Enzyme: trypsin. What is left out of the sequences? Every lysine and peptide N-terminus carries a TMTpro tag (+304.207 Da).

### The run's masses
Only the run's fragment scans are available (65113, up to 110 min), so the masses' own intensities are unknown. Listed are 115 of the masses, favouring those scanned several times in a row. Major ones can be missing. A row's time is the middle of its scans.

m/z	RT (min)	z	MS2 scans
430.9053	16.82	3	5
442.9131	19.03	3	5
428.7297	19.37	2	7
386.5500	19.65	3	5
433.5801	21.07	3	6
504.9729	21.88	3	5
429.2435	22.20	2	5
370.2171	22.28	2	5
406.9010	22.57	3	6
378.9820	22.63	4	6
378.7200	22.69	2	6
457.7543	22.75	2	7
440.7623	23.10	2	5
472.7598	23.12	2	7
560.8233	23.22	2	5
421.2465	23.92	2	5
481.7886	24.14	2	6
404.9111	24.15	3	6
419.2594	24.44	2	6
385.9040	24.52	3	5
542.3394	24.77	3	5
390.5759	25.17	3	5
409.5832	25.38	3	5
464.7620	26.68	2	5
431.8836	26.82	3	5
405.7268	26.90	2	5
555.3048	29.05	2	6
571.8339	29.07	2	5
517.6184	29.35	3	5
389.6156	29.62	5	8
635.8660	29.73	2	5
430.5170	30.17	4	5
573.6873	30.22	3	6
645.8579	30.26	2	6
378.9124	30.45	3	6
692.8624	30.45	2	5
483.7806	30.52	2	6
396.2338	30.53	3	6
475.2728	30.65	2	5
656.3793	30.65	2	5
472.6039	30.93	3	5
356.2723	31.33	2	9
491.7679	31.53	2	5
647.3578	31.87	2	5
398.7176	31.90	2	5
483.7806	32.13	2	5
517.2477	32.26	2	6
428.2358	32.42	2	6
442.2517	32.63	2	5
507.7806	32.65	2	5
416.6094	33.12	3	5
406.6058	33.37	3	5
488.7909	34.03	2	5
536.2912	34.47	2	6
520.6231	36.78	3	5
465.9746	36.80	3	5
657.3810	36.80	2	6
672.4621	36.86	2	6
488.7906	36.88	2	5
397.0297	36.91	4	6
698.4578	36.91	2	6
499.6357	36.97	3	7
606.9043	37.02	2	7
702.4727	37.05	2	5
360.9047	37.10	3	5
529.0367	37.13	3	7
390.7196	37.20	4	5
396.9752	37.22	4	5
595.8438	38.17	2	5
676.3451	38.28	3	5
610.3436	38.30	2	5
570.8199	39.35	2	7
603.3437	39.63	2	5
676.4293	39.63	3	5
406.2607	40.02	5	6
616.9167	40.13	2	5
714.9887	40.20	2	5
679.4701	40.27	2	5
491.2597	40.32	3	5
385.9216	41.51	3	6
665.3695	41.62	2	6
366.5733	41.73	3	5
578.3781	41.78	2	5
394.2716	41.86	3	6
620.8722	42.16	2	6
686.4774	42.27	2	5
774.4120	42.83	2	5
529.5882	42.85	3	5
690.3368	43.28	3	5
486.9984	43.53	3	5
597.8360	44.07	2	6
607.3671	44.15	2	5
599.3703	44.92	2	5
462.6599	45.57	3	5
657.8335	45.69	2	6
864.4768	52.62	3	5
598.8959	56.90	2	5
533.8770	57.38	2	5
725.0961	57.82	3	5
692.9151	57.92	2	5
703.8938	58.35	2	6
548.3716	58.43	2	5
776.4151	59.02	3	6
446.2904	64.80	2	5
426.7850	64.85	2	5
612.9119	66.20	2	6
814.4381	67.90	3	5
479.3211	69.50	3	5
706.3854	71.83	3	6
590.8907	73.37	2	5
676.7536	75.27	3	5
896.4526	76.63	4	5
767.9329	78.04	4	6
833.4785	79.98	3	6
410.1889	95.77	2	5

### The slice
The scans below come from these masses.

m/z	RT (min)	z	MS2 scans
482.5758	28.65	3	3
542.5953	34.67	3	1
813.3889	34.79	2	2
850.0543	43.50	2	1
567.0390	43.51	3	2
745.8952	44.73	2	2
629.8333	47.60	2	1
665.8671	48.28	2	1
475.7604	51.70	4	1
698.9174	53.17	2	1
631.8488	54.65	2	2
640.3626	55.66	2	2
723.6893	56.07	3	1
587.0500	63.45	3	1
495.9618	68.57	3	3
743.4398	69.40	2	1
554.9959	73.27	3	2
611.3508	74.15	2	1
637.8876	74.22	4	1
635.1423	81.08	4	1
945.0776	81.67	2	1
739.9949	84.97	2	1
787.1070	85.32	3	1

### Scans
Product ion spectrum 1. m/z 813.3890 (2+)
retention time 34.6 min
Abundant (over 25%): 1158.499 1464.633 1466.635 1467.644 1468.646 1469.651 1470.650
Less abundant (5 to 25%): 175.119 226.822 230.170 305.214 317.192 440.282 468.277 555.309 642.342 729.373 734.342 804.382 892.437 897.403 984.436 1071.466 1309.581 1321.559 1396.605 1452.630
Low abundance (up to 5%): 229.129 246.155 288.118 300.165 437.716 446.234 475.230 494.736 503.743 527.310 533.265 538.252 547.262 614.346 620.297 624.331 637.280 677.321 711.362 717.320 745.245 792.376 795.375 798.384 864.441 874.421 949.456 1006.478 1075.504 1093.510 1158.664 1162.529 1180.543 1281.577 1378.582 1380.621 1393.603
Leading candidate: YSSSYGGSSEAAR
Assignment confidence: 99%
Close rivals: none close
Ions assigned: y12 = 1158.499, b1 = 468.277, y3 = 317.192, precursor-H2O(2+) = 804.382, y1 = 175.119, y11 = 1071.466, a1 = 440.282, y9 = 897.403, b4 = 729.373, b5 = 892.437, y8 = 734.342, y10 = 984.436, b2 = 555.309, b10 = 1309.581, b3 = 642.342, whole tag = 305.214, b8 = 1093.510, b7 = 1006.478, y3-NH3 = 300.165, b6 = 949.456, b11 = 1380.621, y7 = 677.321, y2-NH3 = 229.129, y8-NH3 = 717.320, b9-H2O = 1162.529, y5 = 533.265, b5-H2O = 874.421, a5 = 864.441, b4-H2O = 711.362, y6 = 620.297, b9 = 1180.543, b3-H2O = 624.331, a2 = 527.310, y2 = 246.155, b8-H2O = 1075.504, y4 = 446.234, a3 = 614.346, int SEA = 288.118

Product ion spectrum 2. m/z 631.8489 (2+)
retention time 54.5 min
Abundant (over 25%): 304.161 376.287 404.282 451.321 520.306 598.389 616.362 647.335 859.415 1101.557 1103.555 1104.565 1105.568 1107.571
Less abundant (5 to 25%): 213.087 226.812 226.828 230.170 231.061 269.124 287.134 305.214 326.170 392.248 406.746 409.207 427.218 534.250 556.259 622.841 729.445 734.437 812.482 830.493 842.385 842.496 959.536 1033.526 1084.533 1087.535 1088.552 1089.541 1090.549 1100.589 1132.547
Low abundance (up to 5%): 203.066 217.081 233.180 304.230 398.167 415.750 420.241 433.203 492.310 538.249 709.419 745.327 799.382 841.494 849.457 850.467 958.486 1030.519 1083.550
Leading candidate: VPDLTEER
Assignment confidence: 99%
Close rivals: none close
Ions assigned: y5 = 647.335, b1 = 404.282, y7 = 859.415, y2 = 304.161, b3 = 616.362, a1 = 376.287, whole tag = 305.214, b4 = 729.445, y7-NH3 = 842.385, b6 = 959.536, int PDLTE = 556.259, b5 = 830.493, int PD = 213.087, int PDLT = 427.218, precursor-H2O(2+) = 622.841, int PDL = 326.170, y4 = 534.250, y2-NH3 = 287.134, b5-H2O = 812.482, y3 = 433.203

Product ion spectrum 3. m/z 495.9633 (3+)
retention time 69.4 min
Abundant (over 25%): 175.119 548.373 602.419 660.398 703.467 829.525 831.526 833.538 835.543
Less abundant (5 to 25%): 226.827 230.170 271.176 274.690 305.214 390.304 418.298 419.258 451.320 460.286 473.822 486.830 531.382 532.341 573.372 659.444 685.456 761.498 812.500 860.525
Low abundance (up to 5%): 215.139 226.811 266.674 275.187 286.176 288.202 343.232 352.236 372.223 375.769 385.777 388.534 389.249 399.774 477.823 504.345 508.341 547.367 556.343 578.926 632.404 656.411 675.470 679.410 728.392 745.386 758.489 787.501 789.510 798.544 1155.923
Leading candidate: NLQFMPK
Assignment confidence: 90%
Close rivals: none close
Ions assigned: y2 = 548.373, b3 = 660.398, b1 = 419.258, b2 = 532.341, y1 = 451.320, y2(2+) = 274.690, whole tag = 305.214, a3 = 632.404, y3 = 679.410, a2 = 504.345

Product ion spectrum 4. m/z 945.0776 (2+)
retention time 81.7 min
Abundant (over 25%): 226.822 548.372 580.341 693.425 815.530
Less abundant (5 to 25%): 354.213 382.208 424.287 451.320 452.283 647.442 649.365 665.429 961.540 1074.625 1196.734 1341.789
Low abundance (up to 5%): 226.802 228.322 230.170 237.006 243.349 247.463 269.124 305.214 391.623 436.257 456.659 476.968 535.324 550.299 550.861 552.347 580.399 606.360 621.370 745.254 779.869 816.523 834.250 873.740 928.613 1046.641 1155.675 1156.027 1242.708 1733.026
Leading candidate: FQIPGNIPAVPK
Assignment confidence: 99%
Close rivals: none close
Ions assigned: y2 = 548.372, b3 = 693.425, b2 = 580.341, y5 = 815.530, b7 = 1074.625, b6 = 961.540, y9 = 1196.734, b1 = 452.283, a3 = 665.429, int IPGN = 382.208, y1 = 451.320, y3 = 647.442, b10 = 1341.789, a1 = 424.287, b9 = 1242.708, int PGN = 269.124, a2 = 552.347, whole tag = 305.214, int PGNIPA = 550.299, y6 = 928.613

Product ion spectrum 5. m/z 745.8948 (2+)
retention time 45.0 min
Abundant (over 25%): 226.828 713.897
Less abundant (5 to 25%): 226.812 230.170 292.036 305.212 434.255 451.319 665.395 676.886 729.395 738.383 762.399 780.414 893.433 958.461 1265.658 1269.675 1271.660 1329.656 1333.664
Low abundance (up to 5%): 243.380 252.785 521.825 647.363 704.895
Leading candidate: EVNDMM[+15.9949]K
Assignment confidence: 85%
Close rivals: none close
Ions assigned: precursor-CH4SO(2+) = 713.897, b4 = 762.399, y1 = 451.319, y3-CH4SO = 665.395, b1 = 434.255, whole tag = 305.212, y3 = 729.395, b5 = 893.433, y5 = 958.461, b3 = 647.363

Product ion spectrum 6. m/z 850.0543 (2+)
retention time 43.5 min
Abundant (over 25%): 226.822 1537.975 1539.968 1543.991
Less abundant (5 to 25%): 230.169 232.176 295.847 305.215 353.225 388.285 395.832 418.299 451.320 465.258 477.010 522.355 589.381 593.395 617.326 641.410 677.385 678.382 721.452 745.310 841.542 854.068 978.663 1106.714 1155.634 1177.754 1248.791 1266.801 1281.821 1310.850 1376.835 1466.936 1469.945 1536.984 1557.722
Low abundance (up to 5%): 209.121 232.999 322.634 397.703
Leading candidate: LKQQAAK
Assignment confidence: 98%
Close rivals: none close
Ions assigned: y1 = 451.320, b5 = 1177.754, b1 = 418.299, b6 = 1248.791, b4 = 1106.714, y2 = 522.355, b3 = 978.663, y3 = 593.395, y6(2+) = 641.410, precursor-NH3(2+) = 841.542, y6 = 1281.821, whole tag = 305.215, y4 = 721.452, b5(2+) = 589.381

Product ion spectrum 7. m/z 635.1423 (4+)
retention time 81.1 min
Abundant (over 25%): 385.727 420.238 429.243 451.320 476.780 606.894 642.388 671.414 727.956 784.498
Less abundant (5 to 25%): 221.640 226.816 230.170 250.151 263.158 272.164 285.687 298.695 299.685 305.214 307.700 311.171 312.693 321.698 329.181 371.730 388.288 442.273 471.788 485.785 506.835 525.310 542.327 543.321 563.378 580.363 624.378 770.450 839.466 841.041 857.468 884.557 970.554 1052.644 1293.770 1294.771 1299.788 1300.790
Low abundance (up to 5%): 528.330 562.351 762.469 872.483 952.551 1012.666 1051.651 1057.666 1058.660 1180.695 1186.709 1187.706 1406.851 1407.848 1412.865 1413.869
Leading candidate: HTVQSLIIESLKEK
Assignment confidence: 99%
Close rivals: none close
Ions assigned: b5-H2O(2+) = 420.238, y1 = 451.320, y7(2+) = 727.956, b5(2+) = 429.243, b4(2+) = 385.727, y6(2+) = 671.414, b6-H2O(2+) = 476.780, y5(2+) = 606.894, b3 = 642.388, y8(2+) = 784.498, b2(2+) = 272.164, y3(2+) = 506.835, b1 = 442.273, b6(2+) = 485.785, b2 = 543.321, b2-H2O(2+) = 263.158, y2 = 580.363, b3(2+) = 321.698, b7(2+) = 542.327, y4(2+) = 563.378, whole tag = 305.214, b3-H2O = 624.378, b2-H2O = 525.310, y10(2+) = 884.557, b3-H2O(2+) = 312.693, b4 = 770.450, b1(2+) = 221.640, b5-H2O = 839.466, int TVQ = 329.181, int TVQ-H2O = 311.171, y9(2+) = 841.041, b6-H2O = 952.551, y2-H2O = 562.351, int ESLK = 762.469, y3 = 1012.666

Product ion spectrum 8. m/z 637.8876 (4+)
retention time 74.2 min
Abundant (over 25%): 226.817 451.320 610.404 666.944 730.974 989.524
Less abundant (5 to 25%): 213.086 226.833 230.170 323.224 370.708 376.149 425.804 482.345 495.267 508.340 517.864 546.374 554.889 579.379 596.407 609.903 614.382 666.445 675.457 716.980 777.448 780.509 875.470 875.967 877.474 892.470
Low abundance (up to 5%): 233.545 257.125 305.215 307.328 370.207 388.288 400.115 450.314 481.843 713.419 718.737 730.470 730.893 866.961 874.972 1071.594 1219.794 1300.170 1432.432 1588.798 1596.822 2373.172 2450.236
Leading candidate: KIIAGQIQVPDYYK
Assignment confidence: 99%
Close rivals: none close
Ions assigned: b6(2+) = 610.404, b8(2+) = 730.974, y1 = 451.320, b7(2+) = 666.944, y5 = 989.524, b4(2+) = 517.864, b3(2+) = 482.345, y2 = 614.382, b5(2+) = 546.374, y3 = 777.448, int PD = 213.086, b2(2+) = 425.804, y5(2+) = 495.267, y4 = 892.470, int PDY = 376.149, b9(2+) = 780.509, whole tag = 305.215, int QIQ = 370.207, b6 = 1219.794, int AGQ = 257.125

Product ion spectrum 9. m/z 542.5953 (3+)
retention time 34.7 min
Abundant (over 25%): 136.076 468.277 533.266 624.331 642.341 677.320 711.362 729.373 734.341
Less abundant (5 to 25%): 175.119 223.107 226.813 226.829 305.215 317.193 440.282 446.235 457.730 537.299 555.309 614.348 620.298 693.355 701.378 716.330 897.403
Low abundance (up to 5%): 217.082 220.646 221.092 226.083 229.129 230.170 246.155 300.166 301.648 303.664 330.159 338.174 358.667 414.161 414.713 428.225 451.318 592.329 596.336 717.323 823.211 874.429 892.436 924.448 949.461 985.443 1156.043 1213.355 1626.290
Same neutral mass as scan 1, in a different charge state and at about the same time. Recurring here: that scan's y2, y3, y4, y5, y6, y7, y8 and y9.
Leading candidate: YSSSYGGSSEAAR
Assignment confidence: 99%
Close rivals: none close
Ions assigned: y8 = 734.341, immonium Y = 136.076, b4 = 729.373, b4-H2O = 711.362, y7 = 677.320, b1 = 468.277, b3-H2O = 624.331, b3 = 642.341, y5 = 533.266, y3 = 317.193, b2 = 555.309, y1 = 175.119, a4 = 701.378, y6 = 620.298, y4 = 446.235, y9 = 897.403, b2-H2O = 537.299, y8-H2O = 716.330, a1 = 440.282, whole tag = 305.215, a3 = 614.348, y3-NH3 = 300.166, int YG = 221.092, y7-H2O(2+) = 330.159, y2 = 246.155, int SE = 217.082, y2-NH3 = 229.129, y4-H2O = 428.225, b5-H2O = 874.429, b5 = 892.436, b6 = 949.461, y6-H2O(2+) = 301.648, y8-H2O(2+) = 358.667

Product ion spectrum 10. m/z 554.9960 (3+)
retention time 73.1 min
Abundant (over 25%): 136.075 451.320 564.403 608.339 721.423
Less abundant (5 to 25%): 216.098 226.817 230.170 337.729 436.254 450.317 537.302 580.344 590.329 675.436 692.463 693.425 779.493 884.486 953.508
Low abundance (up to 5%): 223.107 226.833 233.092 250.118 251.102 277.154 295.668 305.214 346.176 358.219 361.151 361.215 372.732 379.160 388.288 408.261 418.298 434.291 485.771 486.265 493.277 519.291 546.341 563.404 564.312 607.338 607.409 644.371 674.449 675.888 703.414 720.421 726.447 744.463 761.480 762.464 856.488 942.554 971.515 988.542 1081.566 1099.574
Leading candidate: MTALYSQIK
Assignment confidence: 99%
Close rivals: none close
Ions assigned: b4 = 721.423, y1 = 451.320, b3 = 608.339, immonium Y = 136.075, y2 = 564.403, b2 = 537.302, b5 = 884.486, y3-NH3 = 675.436, int SQ = 216.098, a4 = 693.425, y4 = 779.493, b1 = 436.254, y3 = 692.463, a3 = 580.344, b6-H2O = 953.508, b3-H2O = 590.329, b2-H2O = 519.291, whole tag = 305.214, int YS-H2O = 233.092, b6 = 971.515, int YS = 251.102, a5 = 856.488, y4-NH3 = 762.464, int YS-CO = 223.107, int YSQ-H2O = 361.151, a1 = 408.261, b7-H2O = 1081.566, b7 = 1099.574, y5 = 942.554, y4-H2O = 761.480, int YSQ = 379.160, y3-H2O = 674.449, y1-NH3 = 434.291, b4-H2O = 703.414, int LY = 277.154

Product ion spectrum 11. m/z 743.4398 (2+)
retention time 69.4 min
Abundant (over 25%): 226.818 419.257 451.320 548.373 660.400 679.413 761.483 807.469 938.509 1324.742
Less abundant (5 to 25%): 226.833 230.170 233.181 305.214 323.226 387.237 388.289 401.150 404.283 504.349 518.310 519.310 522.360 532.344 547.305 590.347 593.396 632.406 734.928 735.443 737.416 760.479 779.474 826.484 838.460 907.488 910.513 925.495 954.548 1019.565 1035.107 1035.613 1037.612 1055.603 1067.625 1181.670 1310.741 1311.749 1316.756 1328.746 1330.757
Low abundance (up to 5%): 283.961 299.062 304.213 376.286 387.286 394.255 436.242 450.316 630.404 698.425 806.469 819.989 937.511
Same neutral mass as scan 3, at another charge and at about the same time. Shared peaks include that scan's b1, b2, b3, y1, y2 and y3.
Leading candidate: NLQFMPK
Assignment confidence: 99%
Close rivals: none close
Ions assigned: y2 = 548.373, b4 = 807.469, b5 = 938.509, b3 = 660.400, y1 = 451.320, b1 = 419.257, y3 = 679.413, whole tag = 305.214, b2 = 532.344, a2 = 504.349, a5 = 910.513, y4 = 826.484, a4 = 779.474, precursor-NH3(2+) = 734.928, y5 = 954.548, y6 = 1067.625, a3 = 632.406, y5-NH3 = 937.511

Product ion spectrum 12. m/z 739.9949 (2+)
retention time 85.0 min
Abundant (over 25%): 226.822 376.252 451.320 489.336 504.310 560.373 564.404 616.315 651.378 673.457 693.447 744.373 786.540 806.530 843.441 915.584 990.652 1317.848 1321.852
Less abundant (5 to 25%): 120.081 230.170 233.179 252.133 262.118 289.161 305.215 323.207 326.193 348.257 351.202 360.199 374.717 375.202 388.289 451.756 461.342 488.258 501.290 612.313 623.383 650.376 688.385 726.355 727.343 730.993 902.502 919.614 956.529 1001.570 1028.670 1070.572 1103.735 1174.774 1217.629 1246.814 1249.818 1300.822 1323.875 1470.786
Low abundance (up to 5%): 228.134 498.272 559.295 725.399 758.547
Leading candidate: AIALIELK
Assignment confidence: 99%
Close rivals: none close
Ions assigned: b1 = 376.252, b4 = 673.457, b3 = 560.373, y1 = 451.320, b2 = 489.336, b6 = 915.584, y3 = 693.447, b5 = 786.540, y2 = 564.404, y4 = 806.530, y6 = 990.652, y5 = 919.614, b7 = 1028.670, y7 = 1103.735, whole tag = 305.215, a1 = 348.257, a2 = 461.342, precursor-H2O(2+) = 730.993, a5 = 758.547
Probably co-isolated: AQFPPGVFNLVQGAGAAGGR, 3+, precursor 740.07. Ions: y3 = 289.161, y4 = 360.199, y6 = 488.258, b2 = 504.310, y7 = 559.295, y8 = 616.315, b3 = 651.378, y9 = 744.373, y10 = 843.441, b6 = 902.502, y11 = 956.529, b7 = 1001.570, y12 = 1070.572, y16 = 1470.786

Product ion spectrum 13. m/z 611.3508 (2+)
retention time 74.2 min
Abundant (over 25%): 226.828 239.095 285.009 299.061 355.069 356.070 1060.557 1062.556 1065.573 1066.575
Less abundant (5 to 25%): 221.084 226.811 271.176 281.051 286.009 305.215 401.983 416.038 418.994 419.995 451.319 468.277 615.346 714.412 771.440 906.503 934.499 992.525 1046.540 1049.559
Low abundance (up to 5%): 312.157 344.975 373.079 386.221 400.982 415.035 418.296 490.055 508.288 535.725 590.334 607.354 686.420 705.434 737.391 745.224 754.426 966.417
Leading candidate: YFVGYLR
Assignment confidence: 90%
Close rivals: none close
Ions assigned: b4 = 771.440, b2 = 615.346, b1 = 468.277, a5 = 906.503, whole tag = 305.215, b5 = 934.499, y2-NH3 = 271.176, b3 = 714.412, y5 = 607.354, y4 = 508.288, y6 = 754.426, y5-NH3 = 590.334, a3 = 686.420, y6-NH3 = 737.391

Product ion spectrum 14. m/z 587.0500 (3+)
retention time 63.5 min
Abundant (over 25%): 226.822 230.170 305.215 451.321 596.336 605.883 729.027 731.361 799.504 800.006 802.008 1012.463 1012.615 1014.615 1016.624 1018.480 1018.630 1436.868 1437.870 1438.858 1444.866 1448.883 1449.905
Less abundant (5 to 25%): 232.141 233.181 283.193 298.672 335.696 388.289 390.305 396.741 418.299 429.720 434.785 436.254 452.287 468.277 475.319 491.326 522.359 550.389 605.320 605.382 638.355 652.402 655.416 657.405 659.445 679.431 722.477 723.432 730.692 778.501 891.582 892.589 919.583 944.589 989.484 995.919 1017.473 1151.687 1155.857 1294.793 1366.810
Leading candidate: MKIVEVK
Assignment confidence: 90%
Close rivals: none close
Ions assigned: y1 = 451.321, whole tag = 305.215, b5(2+) 13C = 605.883, y3 = 679.431, y4 = 778.501, b1 = 436.254, y2 = 550.389, b5(2+) = 605.382, b3(2+) = 491.326, y5 13C = 892.589, y5 = 891.582, b2(2+) = 434.785

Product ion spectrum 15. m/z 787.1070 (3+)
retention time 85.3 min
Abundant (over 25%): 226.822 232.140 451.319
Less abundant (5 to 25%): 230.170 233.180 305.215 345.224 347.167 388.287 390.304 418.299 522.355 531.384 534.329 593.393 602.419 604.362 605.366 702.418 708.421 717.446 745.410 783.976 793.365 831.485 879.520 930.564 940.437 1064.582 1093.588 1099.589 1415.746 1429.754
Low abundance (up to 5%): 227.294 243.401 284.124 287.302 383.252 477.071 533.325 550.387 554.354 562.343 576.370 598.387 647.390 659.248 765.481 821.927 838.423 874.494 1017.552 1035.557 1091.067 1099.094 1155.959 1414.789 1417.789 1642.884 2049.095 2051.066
Leading candidate: GLEINVGKFPFMAN[+0.9840]GR
Assignment confidence: 98%
Close rivals: none close
Ions assigned: y2 = 232.140, b3 = 604.362, y7 = 793.365, whole tag = 305.215, b9(2+) = 783.976, b4 = 717.446, b14(2+) = 1064.582, y10 = 1429.754, y3 = 347.167, y8 = 940.437, b6 = 930.564, b5 = 831.485, y12 = 1642.884, y12(2+) = 821.927, a3 = 576.370

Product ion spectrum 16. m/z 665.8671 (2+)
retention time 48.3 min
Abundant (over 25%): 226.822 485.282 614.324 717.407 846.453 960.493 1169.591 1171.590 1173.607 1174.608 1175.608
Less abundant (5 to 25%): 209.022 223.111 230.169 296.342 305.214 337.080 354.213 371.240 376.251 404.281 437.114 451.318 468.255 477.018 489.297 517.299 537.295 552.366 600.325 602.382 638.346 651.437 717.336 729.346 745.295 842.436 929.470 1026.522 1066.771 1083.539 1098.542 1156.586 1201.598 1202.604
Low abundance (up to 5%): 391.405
Leading candidate: PSLDENPVR
Assignment confidence: 99%
Close rivals: none close
Ions assigned: y5 = 614.324, b4 = 717.407, y4 = 485.282, b6 = 960.493, b5 = 846.453, y3 = 371.240, b2 = 489.297, y4-NH3 = 468.255, y3-NH3 = 354.213, b3 = 602.382, whole tag = 305.214, y6 = 729.346, y8 = 929.470, y7 = 842.436

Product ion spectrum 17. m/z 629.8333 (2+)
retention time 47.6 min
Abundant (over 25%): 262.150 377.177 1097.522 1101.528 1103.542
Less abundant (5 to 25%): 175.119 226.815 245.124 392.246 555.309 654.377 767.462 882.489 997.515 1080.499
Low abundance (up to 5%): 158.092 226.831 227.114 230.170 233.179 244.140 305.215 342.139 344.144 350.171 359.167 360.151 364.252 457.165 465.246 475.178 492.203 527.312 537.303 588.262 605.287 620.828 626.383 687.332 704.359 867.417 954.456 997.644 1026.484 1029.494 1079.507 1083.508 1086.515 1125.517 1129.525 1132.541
Leading candidate: SYVLDDSR
Assignment confidence: 99%
Close rivals: none close
Ions assigned: y2 = 262.150, y3 = 377.177, b6 = 997.515, b3 = 654.377, b2 = 555.309, b5 = 882.489, y1 = 175.119, b1 = 392.246, b4 = 767.462, y2-NH3 = 245.124, a3 = 626.383, y1-NH3 = 158.092, y7 = 867.417, precursor-H2O(2+) = 620.828, y5 = 605.287, y4-NH3 = 475.178, y6 = 704.359, a2 = 527.312, y4 = 492.203, y3-NH3 = 360.151, whole tag = 305.215, y2-H2O = 244.140, y5-NH3 = 588.262, b2-H2O = 537.303, y3-H2O = 359.167, int LDD = 344.144, a1 = 364.252, y6-NH3 = 687.332

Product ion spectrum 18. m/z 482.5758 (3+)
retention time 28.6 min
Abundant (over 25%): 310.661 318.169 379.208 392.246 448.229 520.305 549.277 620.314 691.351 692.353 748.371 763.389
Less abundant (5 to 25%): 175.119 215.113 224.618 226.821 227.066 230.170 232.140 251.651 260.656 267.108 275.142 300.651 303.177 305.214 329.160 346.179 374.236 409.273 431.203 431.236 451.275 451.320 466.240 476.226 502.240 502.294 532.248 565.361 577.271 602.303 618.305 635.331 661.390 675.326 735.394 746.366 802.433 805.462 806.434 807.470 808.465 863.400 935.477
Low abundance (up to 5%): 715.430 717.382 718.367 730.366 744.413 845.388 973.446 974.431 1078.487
Leading candidate: SQNGAAM[+15.9949]SFGR
Assignment confidence: 99%
Close rivals: none close
Ions assigned: y6-CH4SO = 620.314, b1 = 392.246, y5-CH4SO = 549.277, y4-H2O = 448.229, b2 = 520.305, y8-CH4SO = 748.371, y7-CH4SO = 691.351, y3 = 379.208, y4 = 466.240, y2 = 232.140, y1 = 175.119, whole tag = 305.214, b2-H2O = 502.294, y2-NH3 = 215.113, y4-H2O(2+) = 224.618

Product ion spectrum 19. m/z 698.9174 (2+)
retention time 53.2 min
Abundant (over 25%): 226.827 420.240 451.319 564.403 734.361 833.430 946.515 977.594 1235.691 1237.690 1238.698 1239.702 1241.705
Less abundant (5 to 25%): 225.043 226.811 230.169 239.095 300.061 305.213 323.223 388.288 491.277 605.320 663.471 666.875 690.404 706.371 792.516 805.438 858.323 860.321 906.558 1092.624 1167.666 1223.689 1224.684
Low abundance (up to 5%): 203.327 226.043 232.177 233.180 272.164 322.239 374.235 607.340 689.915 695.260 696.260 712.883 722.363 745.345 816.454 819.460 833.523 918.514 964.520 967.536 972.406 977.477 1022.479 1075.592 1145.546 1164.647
Leading candidate: N[+0.9840]ANEVLK
Assignment confidence: 99%
Close rivals: none close
Ions assigned: b1 = 420.240, y6 = 977.594, y1 = 451.319, b5 = 833.430, b4 = 734.361, y2 = 564.403, b6 = 946.515, whole tag = 305.213, y3 = 663.471, b2 = 491.277, y5 = 906.558, a5 = 805.438, precursor-NH3(2+) = 690.404, b3 = 605.320, y4 = 792.516, a4 = 706.371, precursor-H2O(2+) = 689.915, a6 = 918.514

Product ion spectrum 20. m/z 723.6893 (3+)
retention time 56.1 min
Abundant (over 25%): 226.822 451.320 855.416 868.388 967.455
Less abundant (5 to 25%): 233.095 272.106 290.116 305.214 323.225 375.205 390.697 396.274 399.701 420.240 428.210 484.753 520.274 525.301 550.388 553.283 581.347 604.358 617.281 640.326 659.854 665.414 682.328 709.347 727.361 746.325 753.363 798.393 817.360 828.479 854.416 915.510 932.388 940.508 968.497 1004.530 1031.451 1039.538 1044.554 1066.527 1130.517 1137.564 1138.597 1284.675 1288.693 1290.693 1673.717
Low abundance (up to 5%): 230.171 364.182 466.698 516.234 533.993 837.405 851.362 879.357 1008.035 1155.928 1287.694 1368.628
Leading candidate: GYDSAGLAVVDAEGHM[+15.9949]TR
Assignment confidence: 99%
Close rivals: none close
Ions assigned: b6 = 855.416, y9-CH4SO = 967.455, y8-CH4SO = 868.388, b8 = 1039.538, y7-CH4SO = 753.363, y8 = 932.388, y9 = 1031.451, y10-CH4SO = 1066.527, y5-CH4SO = 553.283, y7 = 817.360, b7 = 968.497, b4 = 727.361, y11-CH4SO = 1137.564, whole tag = 305.214, y6-CH4SO = 682.328, y5 = 617.281, b3 = 640.326, b5 = 798.393, b4-H2O = 709.347, a7 = 940.508, y6 = 746.325, b9 = 1138.597, y10 = 1130.517, b2 = 525.301, y8(2+) = 466.698, b6-H2O = 837.405, y9(2+) = 516.234

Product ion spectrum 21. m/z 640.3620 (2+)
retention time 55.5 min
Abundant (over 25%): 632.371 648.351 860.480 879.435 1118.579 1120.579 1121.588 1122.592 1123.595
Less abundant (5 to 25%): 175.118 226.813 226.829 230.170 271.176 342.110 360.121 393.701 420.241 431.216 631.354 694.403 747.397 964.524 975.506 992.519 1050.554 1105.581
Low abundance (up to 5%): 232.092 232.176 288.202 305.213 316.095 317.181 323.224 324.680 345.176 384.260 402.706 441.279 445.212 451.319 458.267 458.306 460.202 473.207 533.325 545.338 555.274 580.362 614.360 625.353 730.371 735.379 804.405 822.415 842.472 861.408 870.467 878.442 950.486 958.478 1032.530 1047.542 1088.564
Leading candidate: DLDSSGIIR
Assignment confidence: 99%
Close rivals: none close
Ions assigned: y6 = 632.371, y8 = 860.480, b6 = 879.435, b3 = 648.351, y1 = 175.118, b7 = 992.519, b1 = 420.241, y2-NH3 = 271.176, precursor-H2O(2+) = 631.354, a7 = 964.524, y7 = 747.397, y4 = 458.306, y5 = 545.338, y6-H2O = 614.360, b4 = 735.379, b2 = 533.325, whole tag = 305.213, y7-NH3 = 730.371, y2 = 288.202, b5 = 822.415, int SSGI = 345.176, y3-NH3 = 384.260, b5-H2O = 804.405, y8-H2O = 842.472, y4-NH3 = 441.279, int SSG = 232.092

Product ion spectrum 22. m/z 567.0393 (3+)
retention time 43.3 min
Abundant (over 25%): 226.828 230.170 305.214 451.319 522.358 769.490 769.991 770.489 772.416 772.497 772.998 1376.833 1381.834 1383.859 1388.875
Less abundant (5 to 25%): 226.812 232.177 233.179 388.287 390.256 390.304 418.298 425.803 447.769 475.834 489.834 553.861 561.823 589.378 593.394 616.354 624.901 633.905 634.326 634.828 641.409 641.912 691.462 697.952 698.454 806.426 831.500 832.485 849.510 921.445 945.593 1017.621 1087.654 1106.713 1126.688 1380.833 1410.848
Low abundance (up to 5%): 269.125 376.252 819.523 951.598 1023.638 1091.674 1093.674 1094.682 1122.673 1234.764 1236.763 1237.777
The same neutral mass as scan 6, in a different charge state and at about the same time. Shared peaks include that scan's b1, b4, b5(2+), y1, y2, y3 and y6(2+).
Leading candidate: LKQQAAK
Assignment confidence: 99%
Close rivals: none close
Ions assigned: y1 = 451.319, whole tag = 305.214, y2 = 522.358, y3 = 593.394, b1 = 418.298, y6(2+) 13C = 641.912, b4(2+) = 553.861, b5(2+) = 589.378, y6(2+) = 641.409, b3(2+) = 489.834, y5 = 849.510, a1 = 390.304, b2(2+) = 425.803, b6(2+) = 624.901, y5-NH3 = 832.485, b4 = 1106.713

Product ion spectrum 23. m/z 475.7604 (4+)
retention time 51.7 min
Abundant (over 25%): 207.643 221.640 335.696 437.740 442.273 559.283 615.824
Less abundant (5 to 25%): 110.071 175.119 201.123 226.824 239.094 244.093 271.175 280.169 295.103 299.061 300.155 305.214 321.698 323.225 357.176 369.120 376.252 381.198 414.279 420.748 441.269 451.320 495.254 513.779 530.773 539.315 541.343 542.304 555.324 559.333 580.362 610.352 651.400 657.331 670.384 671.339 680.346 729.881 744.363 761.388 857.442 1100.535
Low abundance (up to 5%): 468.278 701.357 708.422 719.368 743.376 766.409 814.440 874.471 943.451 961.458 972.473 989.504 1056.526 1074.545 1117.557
Leading candidate: HVELGADISDEVRR
Assignment confidence: 99%
Close rivals: none close
Ions assigned: b1 = 442.273, y10(2+) = 559.283, y7(2+) = 437.740, y11(2+) = 615.824, b1(2+) = 221.640, b3(2+) = 335.696, a1 = 414.279, y6-NH3 = 744.363, y12(2+) = 680.346, y4(2+) = 280.169, whole tag = 305.214, y1 = 175.119, immonium H = 110.071, b3 = 670.384, int ELG = 300.155, b2(2+) = 271.175, y9(2+) = 530.773, int GAD = 244.093, y8(2+) = 495.254, b2 = 541.343, int IS = 201.123, y13(2+) = 729.881, y6(2+) = 381.198, int LGAD = 357.176, y4 = 559.333, y6 = 761.388, b7(2+) = 513.779, y5-NH3 = 657.331, y10-NH3 = 1100.535, y4-NH3 = 542.304, b5(2+) = 420.748, y7-NH3 = 857.442, y8-NH3 = 972.473, y7 = 874.471, y6-H2O = 743.376, y10 = 1117.557, y8 = 989.504

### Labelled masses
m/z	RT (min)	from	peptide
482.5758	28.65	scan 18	SQNGAAM[+15.9949]SFGR
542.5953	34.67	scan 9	YSSSYGGSSEAAR
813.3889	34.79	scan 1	YSSSYGGSSEAAR
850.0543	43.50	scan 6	LKQQAAK
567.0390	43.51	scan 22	LKQQAAK
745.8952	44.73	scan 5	EVNDMM[+15.9949]K
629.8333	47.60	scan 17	SYVLDDSR
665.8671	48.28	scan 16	PSLDENPVR
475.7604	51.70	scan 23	HVELGADISDEVRR
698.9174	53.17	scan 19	N[+0.9840]ANEVLK
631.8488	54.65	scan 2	VPDLTEER
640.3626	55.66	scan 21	DLDSSGIIR
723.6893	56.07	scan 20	GYDSAGLAVVDAEGHM[+15.9949]TR
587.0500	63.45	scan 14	MKIVEVK
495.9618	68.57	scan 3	NLQFMPK
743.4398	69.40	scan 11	NLQFMPK
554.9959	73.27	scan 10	MTALYSQIK
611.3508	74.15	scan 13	YFVGYLR
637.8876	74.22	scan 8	KIIAGQIQVPDYYK
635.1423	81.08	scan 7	HTVQSLIIESLKEK
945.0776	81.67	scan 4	FQIPGNIPAVPK
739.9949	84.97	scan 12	AIALIELK
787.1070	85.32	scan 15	GLEINVGKFPFMAN[+0.9840]GR